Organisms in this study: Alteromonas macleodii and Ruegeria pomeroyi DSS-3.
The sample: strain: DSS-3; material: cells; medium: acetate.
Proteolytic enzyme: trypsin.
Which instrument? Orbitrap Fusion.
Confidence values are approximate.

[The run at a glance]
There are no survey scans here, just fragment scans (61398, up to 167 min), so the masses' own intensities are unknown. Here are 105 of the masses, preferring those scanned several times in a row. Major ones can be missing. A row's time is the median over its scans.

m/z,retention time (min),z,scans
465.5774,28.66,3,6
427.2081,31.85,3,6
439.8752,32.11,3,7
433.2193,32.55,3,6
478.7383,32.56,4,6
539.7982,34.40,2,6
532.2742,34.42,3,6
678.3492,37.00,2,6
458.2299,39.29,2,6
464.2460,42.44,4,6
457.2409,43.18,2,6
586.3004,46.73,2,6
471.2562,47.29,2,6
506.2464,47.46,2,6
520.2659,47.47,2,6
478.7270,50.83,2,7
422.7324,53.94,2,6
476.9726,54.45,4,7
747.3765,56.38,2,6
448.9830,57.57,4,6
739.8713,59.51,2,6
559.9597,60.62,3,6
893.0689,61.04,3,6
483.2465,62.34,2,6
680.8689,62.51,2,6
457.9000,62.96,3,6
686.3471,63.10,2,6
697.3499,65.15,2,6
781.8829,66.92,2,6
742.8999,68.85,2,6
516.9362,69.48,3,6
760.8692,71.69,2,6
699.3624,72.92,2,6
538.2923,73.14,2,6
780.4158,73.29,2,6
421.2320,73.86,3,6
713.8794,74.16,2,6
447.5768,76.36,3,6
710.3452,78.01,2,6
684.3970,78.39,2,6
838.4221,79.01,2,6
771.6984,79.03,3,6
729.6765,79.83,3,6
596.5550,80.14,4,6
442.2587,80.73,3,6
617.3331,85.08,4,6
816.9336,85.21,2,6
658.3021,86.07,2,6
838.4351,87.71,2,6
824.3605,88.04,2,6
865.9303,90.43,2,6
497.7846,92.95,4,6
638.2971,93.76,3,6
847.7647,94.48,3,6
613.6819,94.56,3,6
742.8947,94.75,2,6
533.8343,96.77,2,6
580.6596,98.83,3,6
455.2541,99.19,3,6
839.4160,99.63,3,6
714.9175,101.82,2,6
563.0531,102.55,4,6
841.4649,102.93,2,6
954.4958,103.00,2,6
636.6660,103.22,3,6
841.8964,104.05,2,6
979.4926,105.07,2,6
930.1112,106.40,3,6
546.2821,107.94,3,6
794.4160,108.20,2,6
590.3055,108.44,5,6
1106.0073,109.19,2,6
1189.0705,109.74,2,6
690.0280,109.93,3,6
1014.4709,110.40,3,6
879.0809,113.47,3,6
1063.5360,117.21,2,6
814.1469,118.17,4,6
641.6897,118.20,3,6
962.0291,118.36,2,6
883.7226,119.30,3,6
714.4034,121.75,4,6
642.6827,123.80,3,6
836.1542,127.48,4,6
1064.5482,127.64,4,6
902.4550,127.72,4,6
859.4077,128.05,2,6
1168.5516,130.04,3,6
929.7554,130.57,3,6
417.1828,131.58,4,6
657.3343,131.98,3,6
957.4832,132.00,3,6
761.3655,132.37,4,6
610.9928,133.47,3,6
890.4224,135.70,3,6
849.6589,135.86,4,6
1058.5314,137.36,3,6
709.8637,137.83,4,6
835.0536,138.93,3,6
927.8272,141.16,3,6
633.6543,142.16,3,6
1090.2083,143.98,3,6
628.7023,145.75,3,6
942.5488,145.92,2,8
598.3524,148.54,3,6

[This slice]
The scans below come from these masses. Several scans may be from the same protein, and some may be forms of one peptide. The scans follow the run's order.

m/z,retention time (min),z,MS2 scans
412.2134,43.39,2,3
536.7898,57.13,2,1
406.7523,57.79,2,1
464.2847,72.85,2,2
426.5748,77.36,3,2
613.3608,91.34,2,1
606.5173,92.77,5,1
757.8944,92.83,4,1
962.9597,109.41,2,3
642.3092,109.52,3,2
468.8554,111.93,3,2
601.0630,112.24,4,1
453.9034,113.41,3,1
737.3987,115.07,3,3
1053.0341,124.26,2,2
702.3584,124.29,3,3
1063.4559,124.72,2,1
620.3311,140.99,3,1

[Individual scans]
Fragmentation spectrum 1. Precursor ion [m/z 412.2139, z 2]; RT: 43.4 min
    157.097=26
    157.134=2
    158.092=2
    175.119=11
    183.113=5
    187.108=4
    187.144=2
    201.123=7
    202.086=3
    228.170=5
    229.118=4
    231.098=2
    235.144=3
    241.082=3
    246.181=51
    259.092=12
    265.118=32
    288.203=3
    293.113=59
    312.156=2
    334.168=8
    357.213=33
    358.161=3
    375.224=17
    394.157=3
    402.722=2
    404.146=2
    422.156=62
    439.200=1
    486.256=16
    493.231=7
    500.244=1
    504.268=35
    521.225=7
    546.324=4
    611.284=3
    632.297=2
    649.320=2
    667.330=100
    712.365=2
Candidate: GVYEEVK (99%)
Peaks accounted for:
667.330: y5
422.156: int YEE
293.113: int YE
246.181: y2
504.268: y4
357.213: y3-H2O
265.118: int YE-CO
157.097: b2
375.224: y3
486.256: y4-H2O
259.092: int EE
334.168: y5^2
521.225: int VYEE
201.123: int EV-CO
228.170: y2-H2O
229.118: int EV
241.082: int EE-H2O
358.161: int EEV
404.146: int YEE-H2O
231.098: int EE-CO
649.320: y5-H2O

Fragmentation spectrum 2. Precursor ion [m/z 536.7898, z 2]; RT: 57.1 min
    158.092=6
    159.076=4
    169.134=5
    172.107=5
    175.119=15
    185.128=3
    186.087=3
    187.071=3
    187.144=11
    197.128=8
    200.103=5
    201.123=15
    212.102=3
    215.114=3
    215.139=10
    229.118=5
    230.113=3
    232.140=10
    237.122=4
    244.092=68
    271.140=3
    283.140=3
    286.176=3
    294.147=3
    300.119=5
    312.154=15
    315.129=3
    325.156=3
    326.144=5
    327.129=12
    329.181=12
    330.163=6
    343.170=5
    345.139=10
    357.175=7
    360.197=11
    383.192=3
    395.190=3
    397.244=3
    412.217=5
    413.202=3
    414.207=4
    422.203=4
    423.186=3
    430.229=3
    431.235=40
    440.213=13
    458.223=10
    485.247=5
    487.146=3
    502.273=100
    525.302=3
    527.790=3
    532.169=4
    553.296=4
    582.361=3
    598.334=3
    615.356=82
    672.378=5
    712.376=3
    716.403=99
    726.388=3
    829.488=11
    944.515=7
Candidate: GADLTIAAQGR (99%)
Peaks accounted for:
502.273: y5
716.403: y7
615.356: y6
244.092: b3
431.235: y4
312.154: int DLT-H2O
201.123: int DL-CO
175.119: y1
440.213: b5-H2O
329.181: a4
360.197: y3
187.144: int LT-CO
829.488: y8
215.139: int LT
232.140: y2
458.223: b5
197.128: int LT-H2O
944.515: y9
357.175: b4
158.092: y1-NH3
330.163: int DLT
229.118: int DL
343.170: y3-NH3
200.103: int AQ
172.107: int AQ-CO
485.247: y5-NH3
159.076: int AD-CO
414.207: y4-NH3
553.296: b6-H2O
430.229: a5
187.071: int AD
527.790: precursor-H2O^2
271.140: int AAQ
215.114: y2-NH3
185.128: int IA
598.334: y6-NH3
286.176: int TIA
186.087: int QG

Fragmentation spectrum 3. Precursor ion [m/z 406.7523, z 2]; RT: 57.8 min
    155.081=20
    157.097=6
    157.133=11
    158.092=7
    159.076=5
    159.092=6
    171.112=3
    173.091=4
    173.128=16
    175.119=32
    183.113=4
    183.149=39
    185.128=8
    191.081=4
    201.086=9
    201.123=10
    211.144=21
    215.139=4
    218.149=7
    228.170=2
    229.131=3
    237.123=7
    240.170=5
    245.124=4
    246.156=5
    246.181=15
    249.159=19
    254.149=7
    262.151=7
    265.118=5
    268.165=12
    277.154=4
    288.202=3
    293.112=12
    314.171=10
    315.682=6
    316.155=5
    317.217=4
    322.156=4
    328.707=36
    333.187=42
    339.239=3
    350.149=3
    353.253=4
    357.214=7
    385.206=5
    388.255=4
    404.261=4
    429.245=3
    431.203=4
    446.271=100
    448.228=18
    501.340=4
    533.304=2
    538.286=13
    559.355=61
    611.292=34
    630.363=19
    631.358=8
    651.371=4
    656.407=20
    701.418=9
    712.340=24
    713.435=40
Candidate: VGPLISAR (99%)
Peaks accounted for:
446.271: y4
559.355: y5
333.187: y3
713.435: y7
183.149: int PL-CO
328.707: y6^2
175.119: y1
211.144: int PL
155.081: int GP
656.407: y6
173.128: int IS-CO
268.165: int GPL
201.123: int IS
158.092: y1-NH3
357.214: y7^2
254.149: b3
157.097: b2
159.076: int SA
246.156: y2
183.113: int IS-H2O
229.131: y2-NH3
429.245: y4-NH3

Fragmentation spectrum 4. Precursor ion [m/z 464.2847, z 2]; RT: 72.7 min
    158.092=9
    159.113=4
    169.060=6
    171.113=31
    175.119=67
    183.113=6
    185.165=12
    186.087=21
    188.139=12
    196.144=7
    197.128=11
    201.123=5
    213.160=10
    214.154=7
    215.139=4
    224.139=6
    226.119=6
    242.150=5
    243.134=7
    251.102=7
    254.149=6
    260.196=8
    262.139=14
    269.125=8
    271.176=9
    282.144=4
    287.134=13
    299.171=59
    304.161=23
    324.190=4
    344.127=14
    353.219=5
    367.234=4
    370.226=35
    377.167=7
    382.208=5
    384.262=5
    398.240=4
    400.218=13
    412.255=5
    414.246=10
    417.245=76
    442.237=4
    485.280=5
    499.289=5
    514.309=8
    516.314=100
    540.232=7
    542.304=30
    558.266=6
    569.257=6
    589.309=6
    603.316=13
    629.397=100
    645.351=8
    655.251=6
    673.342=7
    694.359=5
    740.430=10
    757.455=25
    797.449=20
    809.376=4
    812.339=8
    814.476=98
Candidate: LGQLVLER (99%)
Peaks accounted for:
516.314: y4
629.397: y5
814.476: y7
417.245: y3
175.119: y1
299.171: b3
370.226: y6-H2O^2
171.113: b2
757.455: y6
304.161: y2
186.087: int GQ
797.449: y7-NH3
287.134: y2-NH3
400.218: y3-NH3
185.165: int LV-CO
213.160: int LV
740.430: y6-NH3
271.176: a3
158.092: y1-NH3
243.134: int LE
214.154: int QL-CO
242.150: int QL
384.262: a4
499.289: y4-NH3
412.255: b4
282.144: b3-NH3
398.240: int GQLV
215.139: int LE-CO
Likely co-fragmented peptide: KANAGFFDYDDK, charge 3, m/z 464.21; its peaks: y2 262.139, y3 377.167, b5 442.237, y4 540.232, b6 589.309

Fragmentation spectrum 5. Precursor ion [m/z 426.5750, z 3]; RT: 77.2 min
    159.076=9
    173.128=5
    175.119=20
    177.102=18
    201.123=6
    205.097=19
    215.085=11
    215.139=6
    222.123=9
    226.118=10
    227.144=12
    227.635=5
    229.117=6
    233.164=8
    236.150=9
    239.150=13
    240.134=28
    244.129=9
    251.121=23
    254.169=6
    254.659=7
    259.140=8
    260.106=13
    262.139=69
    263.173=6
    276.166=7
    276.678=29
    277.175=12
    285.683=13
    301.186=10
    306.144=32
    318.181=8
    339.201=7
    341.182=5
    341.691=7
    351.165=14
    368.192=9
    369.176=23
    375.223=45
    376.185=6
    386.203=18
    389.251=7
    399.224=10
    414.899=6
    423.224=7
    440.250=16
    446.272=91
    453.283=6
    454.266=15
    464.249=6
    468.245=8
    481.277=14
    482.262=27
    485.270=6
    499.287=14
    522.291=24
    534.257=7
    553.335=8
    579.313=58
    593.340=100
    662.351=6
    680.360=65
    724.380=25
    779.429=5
Candidate: QKEIVTGFLDK (99%)
Peaks accounted for:
262.139: y2
680.360: y6
579.313: y5
375.223: y3
306.144: int TGF
240.134: b2-NH3
482.262: b4-NH3
522.291: y4
369.176: b3-NH3
386.203: b3
481.277: b4-H2O
499.287: b4
239.150: b2-H2O
244.129: y2-H2O
368.192: b3-H2O
318.181: int GFL
341.691: b6-NH3^2
376.185: int FLD
662.351: y6-H2O
779.429: y7

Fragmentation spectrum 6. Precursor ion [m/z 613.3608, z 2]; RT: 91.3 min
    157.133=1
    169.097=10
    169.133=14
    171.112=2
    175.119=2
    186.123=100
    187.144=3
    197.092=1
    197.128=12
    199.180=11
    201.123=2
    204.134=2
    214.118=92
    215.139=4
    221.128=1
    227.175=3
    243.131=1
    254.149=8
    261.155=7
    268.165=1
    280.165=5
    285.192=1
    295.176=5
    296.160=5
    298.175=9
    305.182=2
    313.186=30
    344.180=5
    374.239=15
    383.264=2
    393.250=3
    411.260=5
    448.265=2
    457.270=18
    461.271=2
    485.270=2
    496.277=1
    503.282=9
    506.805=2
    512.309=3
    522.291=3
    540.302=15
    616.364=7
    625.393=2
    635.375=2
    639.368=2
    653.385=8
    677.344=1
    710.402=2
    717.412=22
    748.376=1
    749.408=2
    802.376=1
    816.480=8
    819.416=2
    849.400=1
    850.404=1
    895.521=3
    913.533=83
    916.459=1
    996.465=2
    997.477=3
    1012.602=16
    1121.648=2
Candidate: NVVPVTLELGGK (99%)
Peaks accounted for:
186.123: a2
214.118: b2
913.533: y9
313.186: b3
717.412: y7
457.270: y9^2
1012.602: y10
374.239: y4
540.302: int PVTLE
169.133: int VP-CO
197.128: int VP
503.282: y5
298.175: int PVT
653.385: int PVTLEL
816.480: y8
616.364: y6
261.155: y3
280.165: int PVT-H2O
295.176: b3-H2O
411.260: int PVTL
344.180: int TLE
296.160: b3-NH3
215.139: int TL
895.521: y9-H2O
187.144: int TL-CO
204.134: y2
485.270: y5-H2O
448.265: y9-H2O^2
506.805: y10^2
201.123: int VT
171.112: int LG
243.131: int LE
285.192: a3
197.092: b2-NH3

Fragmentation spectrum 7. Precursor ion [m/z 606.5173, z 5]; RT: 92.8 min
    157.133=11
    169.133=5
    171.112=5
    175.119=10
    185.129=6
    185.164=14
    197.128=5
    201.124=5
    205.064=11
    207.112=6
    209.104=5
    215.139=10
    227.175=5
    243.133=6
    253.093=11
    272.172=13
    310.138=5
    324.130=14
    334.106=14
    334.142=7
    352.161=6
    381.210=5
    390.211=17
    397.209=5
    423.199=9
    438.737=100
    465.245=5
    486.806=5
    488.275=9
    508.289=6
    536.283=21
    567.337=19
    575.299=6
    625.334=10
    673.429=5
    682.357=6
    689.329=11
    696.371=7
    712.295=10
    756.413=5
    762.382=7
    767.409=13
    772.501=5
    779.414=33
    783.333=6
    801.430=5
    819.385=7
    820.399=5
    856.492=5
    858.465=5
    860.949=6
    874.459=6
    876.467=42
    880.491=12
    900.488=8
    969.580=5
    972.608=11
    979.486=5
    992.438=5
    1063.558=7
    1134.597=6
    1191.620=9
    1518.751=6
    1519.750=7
Candidate: IVDHAPETGAYVRPTLFADVPPDHALAR (90%)
Peaks accounted for:
438.737: y8^2
876.467: y8
779.414: y7
536.283: b5
567.337: y5
390.211: y7^2
324.130: int DHA
185.164: a2
157.133: int AL-CO
253.093: int DH
215.139: int TL
175.119: y1
423.199: int VDHA
488.275: y9^2
334.142: int FAD
762.382: b7
185.129: int AL
352.161: int VDH
508.289: a5
860.949: b16^2
682.357: y6
197.128: int VP
209.104: int HA
310.138: int PPD
169.133: int VP-CO
801.430: y15-H2O^2
465.245: b4
858.465: y8-H2O
381.210: y7-H2O^2

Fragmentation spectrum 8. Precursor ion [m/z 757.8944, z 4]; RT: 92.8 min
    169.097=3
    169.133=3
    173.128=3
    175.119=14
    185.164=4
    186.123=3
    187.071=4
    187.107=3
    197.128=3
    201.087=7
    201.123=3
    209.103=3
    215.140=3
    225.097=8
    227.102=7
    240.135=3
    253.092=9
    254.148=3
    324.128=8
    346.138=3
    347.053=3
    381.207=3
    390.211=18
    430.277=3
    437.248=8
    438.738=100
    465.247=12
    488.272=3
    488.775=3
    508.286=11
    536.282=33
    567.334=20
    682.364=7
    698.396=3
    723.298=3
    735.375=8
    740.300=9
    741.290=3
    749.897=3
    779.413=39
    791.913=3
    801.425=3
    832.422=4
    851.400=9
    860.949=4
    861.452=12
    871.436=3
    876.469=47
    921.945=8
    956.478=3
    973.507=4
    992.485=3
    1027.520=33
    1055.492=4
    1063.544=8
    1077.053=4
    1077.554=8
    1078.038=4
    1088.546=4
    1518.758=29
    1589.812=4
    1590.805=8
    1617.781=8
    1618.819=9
The same neutral mass as scan 7, at another charge and at about the same time. Recurring here: scan 7's y1, y5, y6, y7, y7^2, y8, y8^2 and y9^2.
Candidate: IVDHAPETGAYVRPTLFADVPPDHALAR (90%)
Peaks accounted for:
438.738: y8^2
876.469: y8
779.413: y7
536.282: b5
1027.520: b19^2
567.334: y5
390.211: y7^2
175.119: y1
465.247: b4
508.286: a5
253.092: int DH
1077.554: b20^2+i
437.248: a4
225.097: int DH-CO
1590.805: b15-H2O+i
324.128: int DHA
227.102: int PE
682.364: y6
860.949: b16^2
1589.812: b15-H2O
185.164: a2
1077.053: b20^2
187.071: int AD
209.103: int HA
430.277: y4
381.207: y7-H2O^2
488.775: y9^2+i
215.140: int TL
169.133: int VP-CO
801.425: y15-H2O^2
169.097: int AP
197.128: int VP
488.272: y9^2

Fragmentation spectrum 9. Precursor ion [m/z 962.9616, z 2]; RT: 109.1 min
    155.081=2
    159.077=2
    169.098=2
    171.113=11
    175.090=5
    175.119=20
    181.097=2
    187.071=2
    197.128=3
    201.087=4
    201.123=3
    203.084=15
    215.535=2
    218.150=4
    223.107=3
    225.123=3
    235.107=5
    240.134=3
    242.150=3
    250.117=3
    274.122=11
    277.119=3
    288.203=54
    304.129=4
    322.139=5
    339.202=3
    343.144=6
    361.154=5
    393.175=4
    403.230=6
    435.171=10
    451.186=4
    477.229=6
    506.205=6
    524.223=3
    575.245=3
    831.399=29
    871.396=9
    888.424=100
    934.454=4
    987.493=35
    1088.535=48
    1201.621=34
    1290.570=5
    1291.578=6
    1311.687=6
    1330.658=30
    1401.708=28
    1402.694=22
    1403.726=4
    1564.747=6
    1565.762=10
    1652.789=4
Candidate: MAASYAELTVGPAMEDLR (99%)
Peaks accounted for:
888.424: y8
288.203: y2
1088.535: y10
987.493: y9
1201.621: y11
1330.658: y12
831.399: y7
1401.708: y13
175.119: y1
203.084: b2
274.122: b3
871.396: y8-NH3
506.205: b5-H2O
403.230: y3
343.144: b4-H2O
322.139: int ASY
361.154: b4
235.107: int YA
175.090: a2
201.087: int AE
304.129: int ASY-H2O
393.175: int AASY
524.223: b5
201.123: int TV
159.077: int AS
155.081: int GP
169.098: int PA

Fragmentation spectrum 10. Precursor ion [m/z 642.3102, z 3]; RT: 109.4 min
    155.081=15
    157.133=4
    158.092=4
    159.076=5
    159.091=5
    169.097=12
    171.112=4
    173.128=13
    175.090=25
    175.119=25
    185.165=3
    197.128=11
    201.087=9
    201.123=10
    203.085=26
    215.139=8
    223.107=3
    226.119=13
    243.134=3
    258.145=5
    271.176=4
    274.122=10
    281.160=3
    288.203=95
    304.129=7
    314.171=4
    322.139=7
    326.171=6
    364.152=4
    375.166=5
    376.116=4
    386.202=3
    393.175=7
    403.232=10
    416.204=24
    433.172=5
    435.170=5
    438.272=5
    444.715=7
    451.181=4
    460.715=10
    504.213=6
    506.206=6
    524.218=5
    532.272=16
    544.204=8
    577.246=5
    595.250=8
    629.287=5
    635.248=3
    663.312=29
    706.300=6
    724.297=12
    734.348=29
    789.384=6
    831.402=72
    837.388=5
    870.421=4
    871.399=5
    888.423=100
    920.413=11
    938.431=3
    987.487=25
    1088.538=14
The same neutral mass as scan 9, at another charge and at about the same time. The peaks in common include that scan's b5, y1, y2, y3, y7, y8, y9 and y10.
Candidate: MAASYAELTVGPAMEDLR (98%)
Peaks accounted for:
888.423: y8
288.203: y2
831.402: y7
734.348: y6
663.312: y5
203.085: b2
175.090: a2
987.487: y9
175.119: y1
416.204: y7^2
532.272: y4
155.081: int GP
1088.538: y10
226.119: int GPA
173.128: int TV-CO
724.297: b7
169.097: int PA
920.413: b9-H2O
197.128: int LT-H2O
274.122: b3
201.123: int TV
403.232: y3
201.087: int AE
215.139: int LT
595.250: b6
544.204: int PAMED
444.715: y8^2
322.139: int ASY
304.129: int ASY-H2O
393.175: int AASY
506.206: b5-H2O
837.388: b8
871.399: y8-NH3
577.246: b6-H2O
159.076: int AS
524.218: b5
258.145: int TVG
451.181: int SYAE
158.092: y1-NH3
870.421: y8-H2O
271.176: y2-NH3
376.116: int MED
314.171: int AEL
364.152: int YAE
243.134: int EL
386.202: y3-NH3
938.431: b9

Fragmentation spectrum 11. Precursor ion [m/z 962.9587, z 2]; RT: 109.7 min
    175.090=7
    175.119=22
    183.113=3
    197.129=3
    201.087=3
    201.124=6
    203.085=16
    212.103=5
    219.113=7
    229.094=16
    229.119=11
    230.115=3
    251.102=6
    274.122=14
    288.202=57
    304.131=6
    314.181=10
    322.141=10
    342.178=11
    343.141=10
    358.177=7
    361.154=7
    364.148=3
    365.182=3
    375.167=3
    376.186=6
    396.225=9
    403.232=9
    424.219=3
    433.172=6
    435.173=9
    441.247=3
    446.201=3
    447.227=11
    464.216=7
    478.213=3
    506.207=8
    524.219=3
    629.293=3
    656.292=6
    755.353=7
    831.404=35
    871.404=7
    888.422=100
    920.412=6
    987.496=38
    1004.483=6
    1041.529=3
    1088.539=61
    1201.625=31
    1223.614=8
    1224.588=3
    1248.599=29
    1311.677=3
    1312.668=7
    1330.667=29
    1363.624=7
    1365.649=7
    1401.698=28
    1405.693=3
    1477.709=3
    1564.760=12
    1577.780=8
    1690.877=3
The same precursor as scan 9. Shared peaks include that scan's y3, y7, y8, y9, y10, y11, y12 and y13.
Candidate: MAASYAELTVGPAMEDLR (99%)
Peaks accounted for:
888.422: y8
1088.539: y10
288.202: y2
987.496: y9
831.404: y7
1201.625: y11
1330.667: y12
1401.698: y13
175.119: y1
203.085: b2
274.122: b3
1564.760: y14
322.141: int ASY
343.141: b4-H2O
403.232: y3
506.207: b5-H2O
361.154: b4
871.404: y8-NH3
1312.668: y12-H2O
175.090: a2
201.124: int TV
251.102: int SY
304.131: int ASY-H2O
920.412: b9-H2O
212.103: int AAS-H2O
524.219: b5
201.087: int AE
364.148: int YAE
230.115: int AAS
183.113: int TV-H2O
Likely co-fragmented peptide: EVFALDPFGGQGAETGATR, charge 2, m/z 961.97; its peaks: b2 229.119, b3 376.186, b4 447.227, y13 1248.599, y14 1363.624

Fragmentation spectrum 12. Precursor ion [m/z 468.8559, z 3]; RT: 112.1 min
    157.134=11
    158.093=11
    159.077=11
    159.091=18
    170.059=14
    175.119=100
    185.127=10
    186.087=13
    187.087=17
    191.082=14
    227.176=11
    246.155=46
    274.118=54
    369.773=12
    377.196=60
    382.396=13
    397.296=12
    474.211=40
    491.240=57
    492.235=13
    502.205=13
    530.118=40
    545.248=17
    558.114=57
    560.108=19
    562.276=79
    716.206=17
Candidate: not identified

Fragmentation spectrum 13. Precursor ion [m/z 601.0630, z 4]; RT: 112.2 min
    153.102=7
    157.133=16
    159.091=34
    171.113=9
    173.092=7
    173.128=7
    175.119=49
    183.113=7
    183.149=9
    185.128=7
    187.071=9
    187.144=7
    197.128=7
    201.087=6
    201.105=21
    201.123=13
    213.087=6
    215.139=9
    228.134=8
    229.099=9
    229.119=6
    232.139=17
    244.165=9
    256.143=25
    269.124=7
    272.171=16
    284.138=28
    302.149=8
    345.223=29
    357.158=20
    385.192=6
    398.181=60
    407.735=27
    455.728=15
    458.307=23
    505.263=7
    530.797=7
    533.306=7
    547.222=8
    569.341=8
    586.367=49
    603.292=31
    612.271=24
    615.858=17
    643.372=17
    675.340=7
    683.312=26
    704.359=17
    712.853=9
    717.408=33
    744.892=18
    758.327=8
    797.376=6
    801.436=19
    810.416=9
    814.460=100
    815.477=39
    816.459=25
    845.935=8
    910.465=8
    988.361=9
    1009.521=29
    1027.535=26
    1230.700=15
Candidate: EPHGVTGHIVPWNYPMQIIGR (90%)
Peaks accounted for:
814.460: y7
398.181: int PWN
175.119: y1
586.367: y5
159.091: immonium W
717.408: y6
603.292: b6-H2O
345.223: y3
1009.521: b10-H2O
284.138: int PW
407.735: y7^2
1027.535: b10
256.143: int PW-CO
458.307: y4
201.105: int PM-CO
357.158: int PMQ
232.139: y2
455.728: b9-H2O^2
201.123: int VT
171.113: int IG
712.853: b13^2
229.099: int PM
569.341: y5-NH3
302.149: b6-H2O^2
910.465: b9-H2O
197.128: int VP
183.113: int VT-H2O
505.263: b10-H2O^2
173.128: int VT-CO
797.376: b8-H2O

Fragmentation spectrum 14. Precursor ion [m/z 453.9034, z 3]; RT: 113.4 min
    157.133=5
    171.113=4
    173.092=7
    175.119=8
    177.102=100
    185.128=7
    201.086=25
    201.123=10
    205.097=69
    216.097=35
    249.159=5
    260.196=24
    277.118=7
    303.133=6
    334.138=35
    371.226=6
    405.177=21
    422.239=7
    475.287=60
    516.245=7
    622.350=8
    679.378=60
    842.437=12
Candidate: GFEALYGFSQLK (99%)
Peaks accounted for:
177.102: a2
205.097: b2
679.378: y6
475.287: y4
216.097: int SQ
334.138: b3
201.086: int EA
260.196: y2
405.177: b4
842.437: y7
622.350: y5
277.118: int FE
185.128: int AL
173.092: int EA-CO
371.226: y3-NH3
157.133: int AL-CO

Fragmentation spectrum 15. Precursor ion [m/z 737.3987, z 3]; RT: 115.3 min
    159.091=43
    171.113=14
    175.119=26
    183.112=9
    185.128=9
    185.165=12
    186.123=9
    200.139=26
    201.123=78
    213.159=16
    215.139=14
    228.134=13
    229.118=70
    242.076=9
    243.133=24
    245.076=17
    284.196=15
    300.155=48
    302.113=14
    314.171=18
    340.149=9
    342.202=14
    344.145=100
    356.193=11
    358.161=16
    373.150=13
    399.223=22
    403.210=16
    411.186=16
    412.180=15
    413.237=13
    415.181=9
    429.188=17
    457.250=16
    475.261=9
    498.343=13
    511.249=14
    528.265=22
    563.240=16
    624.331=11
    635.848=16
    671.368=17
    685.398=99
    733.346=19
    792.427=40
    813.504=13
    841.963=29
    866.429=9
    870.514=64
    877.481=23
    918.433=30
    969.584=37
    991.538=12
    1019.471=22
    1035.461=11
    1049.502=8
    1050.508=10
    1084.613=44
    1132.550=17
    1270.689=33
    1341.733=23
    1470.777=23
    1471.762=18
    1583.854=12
Candidate: VEDLAVIEAWDVGKPLTQAR (99%)
Peaks accounted for:
344.145: b3
685.398: y6
201.123: a2
229.118: b2
870.514: y8
300.155: int DLA
1084.613: y10
159.091: immonium W
792.427: y14^2
969.584: y9
1270.689: y11
841.963: y15^2
175.119: y1
243.133: int IE
877.481: y16^2
1470.777: y13
1341.733: y12
399.223: int DLAV
528.265: b5
314.171: int IEA
245.076: int ED
671.368: y12^2
635.848: y11^2
213.159: int VI
457.250: y4-H2O
358.161: int EDL
284.196: int LAV
171.113: int AV
302.113: int WD
342.202: int VIE
215.139: int LT
413.237: int AVIE
373.150: int AWD
185.165: int VI-CO
991.538: y18^2
1583.854: y14
186.123: int GK
475.261: y4
185.128: int LA
340.149: int EDL-H2O

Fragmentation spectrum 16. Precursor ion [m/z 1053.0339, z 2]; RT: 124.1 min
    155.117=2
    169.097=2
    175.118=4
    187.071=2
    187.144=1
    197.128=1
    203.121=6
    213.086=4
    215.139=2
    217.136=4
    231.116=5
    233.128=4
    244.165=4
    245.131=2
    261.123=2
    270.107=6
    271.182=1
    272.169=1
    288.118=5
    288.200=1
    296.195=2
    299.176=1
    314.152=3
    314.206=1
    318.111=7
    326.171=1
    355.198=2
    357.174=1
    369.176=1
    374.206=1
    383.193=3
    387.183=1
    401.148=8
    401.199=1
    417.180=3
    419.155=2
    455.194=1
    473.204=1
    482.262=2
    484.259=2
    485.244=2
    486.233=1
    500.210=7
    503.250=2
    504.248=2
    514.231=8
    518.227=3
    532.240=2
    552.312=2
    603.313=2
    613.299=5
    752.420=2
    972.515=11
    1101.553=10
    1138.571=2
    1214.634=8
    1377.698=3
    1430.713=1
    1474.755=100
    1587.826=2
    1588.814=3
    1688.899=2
Candidate: VMGETIPYLEGYTVYTLR (99%)
Peaks accounted for:
1474.755: y12
972.515: y8
1101.553: y9
1214.634: y10
318.111: int MGE
500.210: b5-H2O
270.107: int GET-H2O
203.121: a2
231.116: b2
613.299: b6-H2O
288.118: int GET
233.128: int PY-CO
175.118: y1
417.180: b4
1377.698: y11
518.227: b5
419.155: int MGET
1587.826: y13
187.071: int GE
552.312: y4
215.139: int TI
752.420: y6
1688.899: y14
503.250: int PYLE
261.123: int PY
401.199: int GETI
197.128: int TI-H2O
374.206: int IPY
187.144: int TI-CO
288.200: y2

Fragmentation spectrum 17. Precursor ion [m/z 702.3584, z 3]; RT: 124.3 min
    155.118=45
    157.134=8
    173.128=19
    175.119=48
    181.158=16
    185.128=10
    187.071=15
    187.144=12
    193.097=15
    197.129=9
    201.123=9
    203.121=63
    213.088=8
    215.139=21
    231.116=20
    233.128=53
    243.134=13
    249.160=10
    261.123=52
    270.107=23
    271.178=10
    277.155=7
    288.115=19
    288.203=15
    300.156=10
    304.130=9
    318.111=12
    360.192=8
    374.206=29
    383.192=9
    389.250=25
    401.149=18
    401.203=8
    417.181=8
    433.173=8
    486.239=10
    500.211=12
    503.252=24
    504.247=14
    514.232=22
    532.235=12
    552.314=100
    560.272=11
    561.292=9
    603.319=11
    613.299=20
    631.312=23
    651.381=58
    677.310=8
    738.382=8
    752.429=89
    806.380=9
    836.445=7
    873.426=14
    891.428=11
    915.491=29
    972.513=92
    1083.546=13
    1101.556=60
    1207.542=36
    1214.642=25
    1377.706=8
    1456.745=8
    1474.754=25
Same neutral mass as scan 16, in a different charge state and at about the same time. The peaks in common include that scan's y2, y4, y6, y8, y9, y10, y11 and y12.
Candidate: VMGETIPYLEGYTVYTLR (99%)
Peaks accounted for:
552.314: y4
972.513: y8
752.429: y6
203.121: a2
1101.556: y9
651.381: y5
233.128: int PY-CO
261.123: int PY
175.119: y1
374.206: int IPY
915.491: y7
1214.642: y10
389.250: y3
1474.754: y12
503.252: int PYLE
631.312: b6
215.139: int TI
231.116: b2
613.299: b6-H2O
173.128: int TV-CO
187.071: int GE
288.203: y2
1083.546: y9-H2O
243.134: int LE
187.144: int TI-CO
318.111: int MGE
891.428: b8
603.319: a6
560.272: int PYLEG
271.178: y2-NH3
249.160: int YL-CO
300.156: int LEG
201.123: int TV
197.129: int TI-H2O
1456.745: y12-H2O
417.181: b4
1377.706: y11
401.203: int GETI
277.155: int YL

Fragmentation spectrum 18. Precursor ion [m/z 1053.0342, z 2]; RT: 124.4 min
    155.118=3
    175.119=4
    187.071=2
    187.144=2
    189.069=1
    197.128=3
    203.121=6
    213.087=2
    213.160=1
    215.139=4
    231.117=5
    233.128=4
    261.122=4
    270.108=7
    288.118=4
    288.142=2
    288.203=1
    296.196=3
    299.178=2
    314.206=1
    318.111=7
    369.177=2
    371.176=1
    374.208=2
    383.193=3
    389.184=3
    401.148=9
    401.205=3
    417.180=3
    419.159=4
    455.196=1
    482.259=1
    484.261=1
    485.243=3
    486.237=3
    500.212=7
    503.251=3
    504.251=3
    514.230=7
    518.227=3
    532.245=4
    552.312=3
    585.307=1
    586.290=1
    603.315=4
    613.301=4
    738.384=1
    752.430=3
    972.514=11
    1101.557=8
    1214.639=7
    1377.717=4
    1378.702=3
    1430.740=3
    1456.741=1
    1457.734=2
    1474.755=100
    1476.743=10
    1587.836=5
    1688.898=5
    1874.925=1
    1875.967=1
Same neutral mass as scan 17, at another charge and at about the same time. Recurring here: that scan's y1, y2, y4, y6, y8, y9, y10 and y12.
Candidate: VMGETIPYLEGYTVYTLR (99%)
Peaks accounted for:
1474.755: y12
972.514: y8
1101.557: y9
318.111: int MGE
1214.639: y10
270.108: int GET-H2O
500.212: b5-H2O
203.121: a2
1587.836: y13
231.117: b2
1688.898: y14
288.118: int GET
175.119: y1
233.128: int PY-CO
261.122: int PY
613.301: b6-H2O
215.139: int TI
419.159: int MGET
518.227: b5
552.312: y4
197.128: int TI-H2O
417.180: b4
401.205: int GETI
389.184: a4
752.430: y6
503.251: int PYLE
374.208: int IPY
187.144: int TI-CO
1457.734: y12-NH3
187.071: int GE
189.069: int MG
288.203: y2
1456.741: y12-H2O

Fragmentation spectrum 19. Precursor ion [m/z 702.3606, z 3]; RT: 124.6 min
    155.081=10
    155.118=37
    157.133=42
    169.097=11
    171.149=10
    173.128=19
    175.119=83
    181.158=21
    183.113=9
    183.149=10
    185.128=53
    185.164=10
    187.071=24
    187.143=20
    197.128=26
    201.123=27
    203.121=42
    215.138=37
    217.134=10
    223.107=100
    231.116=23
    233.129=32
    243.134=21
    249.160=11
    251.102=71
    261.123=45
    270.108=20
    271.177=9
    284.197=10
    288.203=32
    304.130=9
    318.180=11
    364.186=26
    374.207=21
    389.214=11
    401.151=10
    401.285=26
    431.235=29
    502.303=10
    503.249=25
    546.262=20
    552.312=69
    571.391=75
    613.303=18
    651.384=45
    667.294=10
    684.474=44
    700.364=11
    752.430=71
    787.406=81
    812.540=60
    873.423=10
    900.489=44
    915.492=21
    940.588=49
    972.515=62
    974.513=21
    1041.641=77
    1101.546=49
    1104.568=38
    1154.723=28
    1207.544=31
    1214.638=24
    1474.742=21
The same neutral mass as scan 18, at another charge and at about the same time. Recurring here: that scan's y1, y2, y4, y6, y8, y9, y10 and y12.
Candidate: VMGETIPYLEGYTVYTLR (99%)
Peaks accounted for:
175.119: y1
752.430: y6
552.312: y4
972.515: y8
1101.546: y9
651.384: y5
203.121: a2
288.203: y2
503.249: int PYLE
1214.638: y10
231.116: b2
374.207: int IPY
915.492: y7
1474.742: y12
613.303: b6-H2O
873.423: b8-H2O
271.177: y2-NH3
Likely co-fragmented peptide: SYLTQQIGLLIR, charge 2, m/z 702.91; its peaks: b2 251.102, b3 364.186, y3 401.285, y5 571.391, y6 684.474, y8 940.588, y9 1041.641, y10 1154.723

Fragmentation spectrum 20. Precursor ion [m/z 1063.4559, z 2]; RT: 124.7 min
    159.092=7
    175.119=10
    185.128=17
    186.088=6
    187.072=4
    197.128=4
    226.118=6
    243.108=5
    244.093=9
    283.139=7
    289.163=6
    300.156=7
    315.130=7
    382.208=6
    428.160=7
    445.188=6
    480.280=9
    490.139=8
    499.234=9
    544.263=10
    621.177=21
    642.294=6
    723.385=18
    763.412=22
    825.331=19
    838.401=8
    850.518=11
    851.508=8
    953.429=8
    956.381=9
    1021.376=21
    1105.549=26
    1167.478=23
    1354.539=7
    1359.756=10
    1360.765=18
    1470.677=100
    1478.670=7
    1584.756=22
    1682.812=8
Candidate: no confident match

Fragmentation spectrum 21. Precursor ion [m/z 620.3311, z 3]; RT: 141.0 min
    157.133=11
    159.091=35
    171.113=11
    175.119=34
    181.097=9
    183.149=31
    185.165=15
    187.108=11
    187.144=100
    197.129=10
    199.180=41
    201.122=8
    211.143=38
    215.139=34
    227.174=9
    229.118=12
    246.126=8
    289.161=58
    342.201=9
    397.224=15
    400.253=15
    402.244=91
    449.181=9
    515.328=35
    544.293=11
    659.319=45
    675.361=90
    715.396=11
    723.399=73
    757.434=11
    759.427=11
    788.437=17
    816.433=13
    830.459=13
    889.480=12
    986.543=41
Candidate: TLPLWFDPTLC[Carbamidomethyl]LIGGR (99%)
Peaks accounted for:
187.144: a2
402.244: y4
675.361: y6
289.161: y3
659.319: int PLWFD
986.543: y9
199.180: int LI-CO
211.143: int LP
159.091: immonium W
515.328: y5
215.139: b2
175.119: y1
183.149: int LP-CO
788.437: y7
397.224: int PLW
889.480: y8
544.293: int PLWF
171.113: int IG
197.129: b2-H2O
227.174: int LI
449.181: int WFD

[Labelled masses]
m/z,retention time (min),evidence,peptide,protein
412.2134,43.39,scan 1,GVYEEVK,Aldehyde dehydrogenase family protein (Q5LWQ0)
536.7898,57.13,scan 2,GADLTIAAQGR,Aldehyde dehydrogenase family protein (Q5LWQ0)
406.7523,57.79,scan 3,VGPLISAR,Aldehyde dehydrogenase family protein (Q5LWQ0)
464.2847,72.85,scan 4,LGQLVLER,Aldehyde dehydrogenase family protein (Q5LWQ0)
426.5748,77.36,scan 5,QKEIVTGFLDK,Aldehyde dehydrogenase family protein (Q5LWQ0)
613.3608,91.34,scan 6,NVVPVTLELGGK,Aldehyde dehydrogenase family protein (Q5LWQ0)
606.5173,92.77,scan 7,IVDHAPETGAYVRPTLFADVPPDHALAR,Aldehyde dehydrogenase family protein (Q5LWQ0)
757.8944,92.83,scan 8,IVDHAPETGAYVRPTLFADVPPDHALAR,Aldehyde dehydrogenase family protein (Q5LWQ0)
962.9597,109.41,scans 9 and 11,MAASYAELTVGPAMEDLR,Aldehyde dehydrogenase family protein (Q5LWQ0)
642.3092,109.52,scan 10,MAASYAELTVGPAMEDLR,Aldehyde dehydrogenase family protein (Q5LWQ0)
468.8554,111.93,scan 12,unassigned,-
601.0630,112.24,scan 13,EPHGVTGHIVPWNYPMQIIGR,Aldehyde dehydrogenase family protein (Q5LWQ0)
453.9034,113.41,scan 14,GFEALYGFSQLK,Aldehyde dehydrogenase family protein (Q5LWQ0)
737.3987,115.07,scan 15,VEDLAVIEAWDVGKPLTQAR,Aldehyde dehydrogenase family protein (Q5LWQ0)
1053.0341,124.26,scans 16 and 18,VMGETIPYLEGYTVYTLR,Aldehyde dehydrogenase family protein (Q5LWQ0)
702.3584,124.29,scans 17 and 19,VMGETIPYLEGYTVYTLR,Aldehyde dehydrogenase family protein (Q5LWQ0)
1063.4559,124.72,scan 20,unassigned,-
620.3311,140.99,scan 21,TLPLWFDPTLC[Carbamidomethyl]LIGGR,Aldehyde dehydrogenase family protein (Q5LWQ0)

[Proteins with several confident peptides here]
- Scans 1, 2, 3, 4, 5, 6, 7, 8, 9, 10, 11, 13, 14, 15, 16, 17, 18, 19 and 21: 13 peptides of Aldehyde dehydrogenase family protein (SPO0097, Q5LWQ0). These scans cover residues 2-17, 79-106, 126-164, 247-258, 299-305, 308-383 and 465-476 of its 483 residues.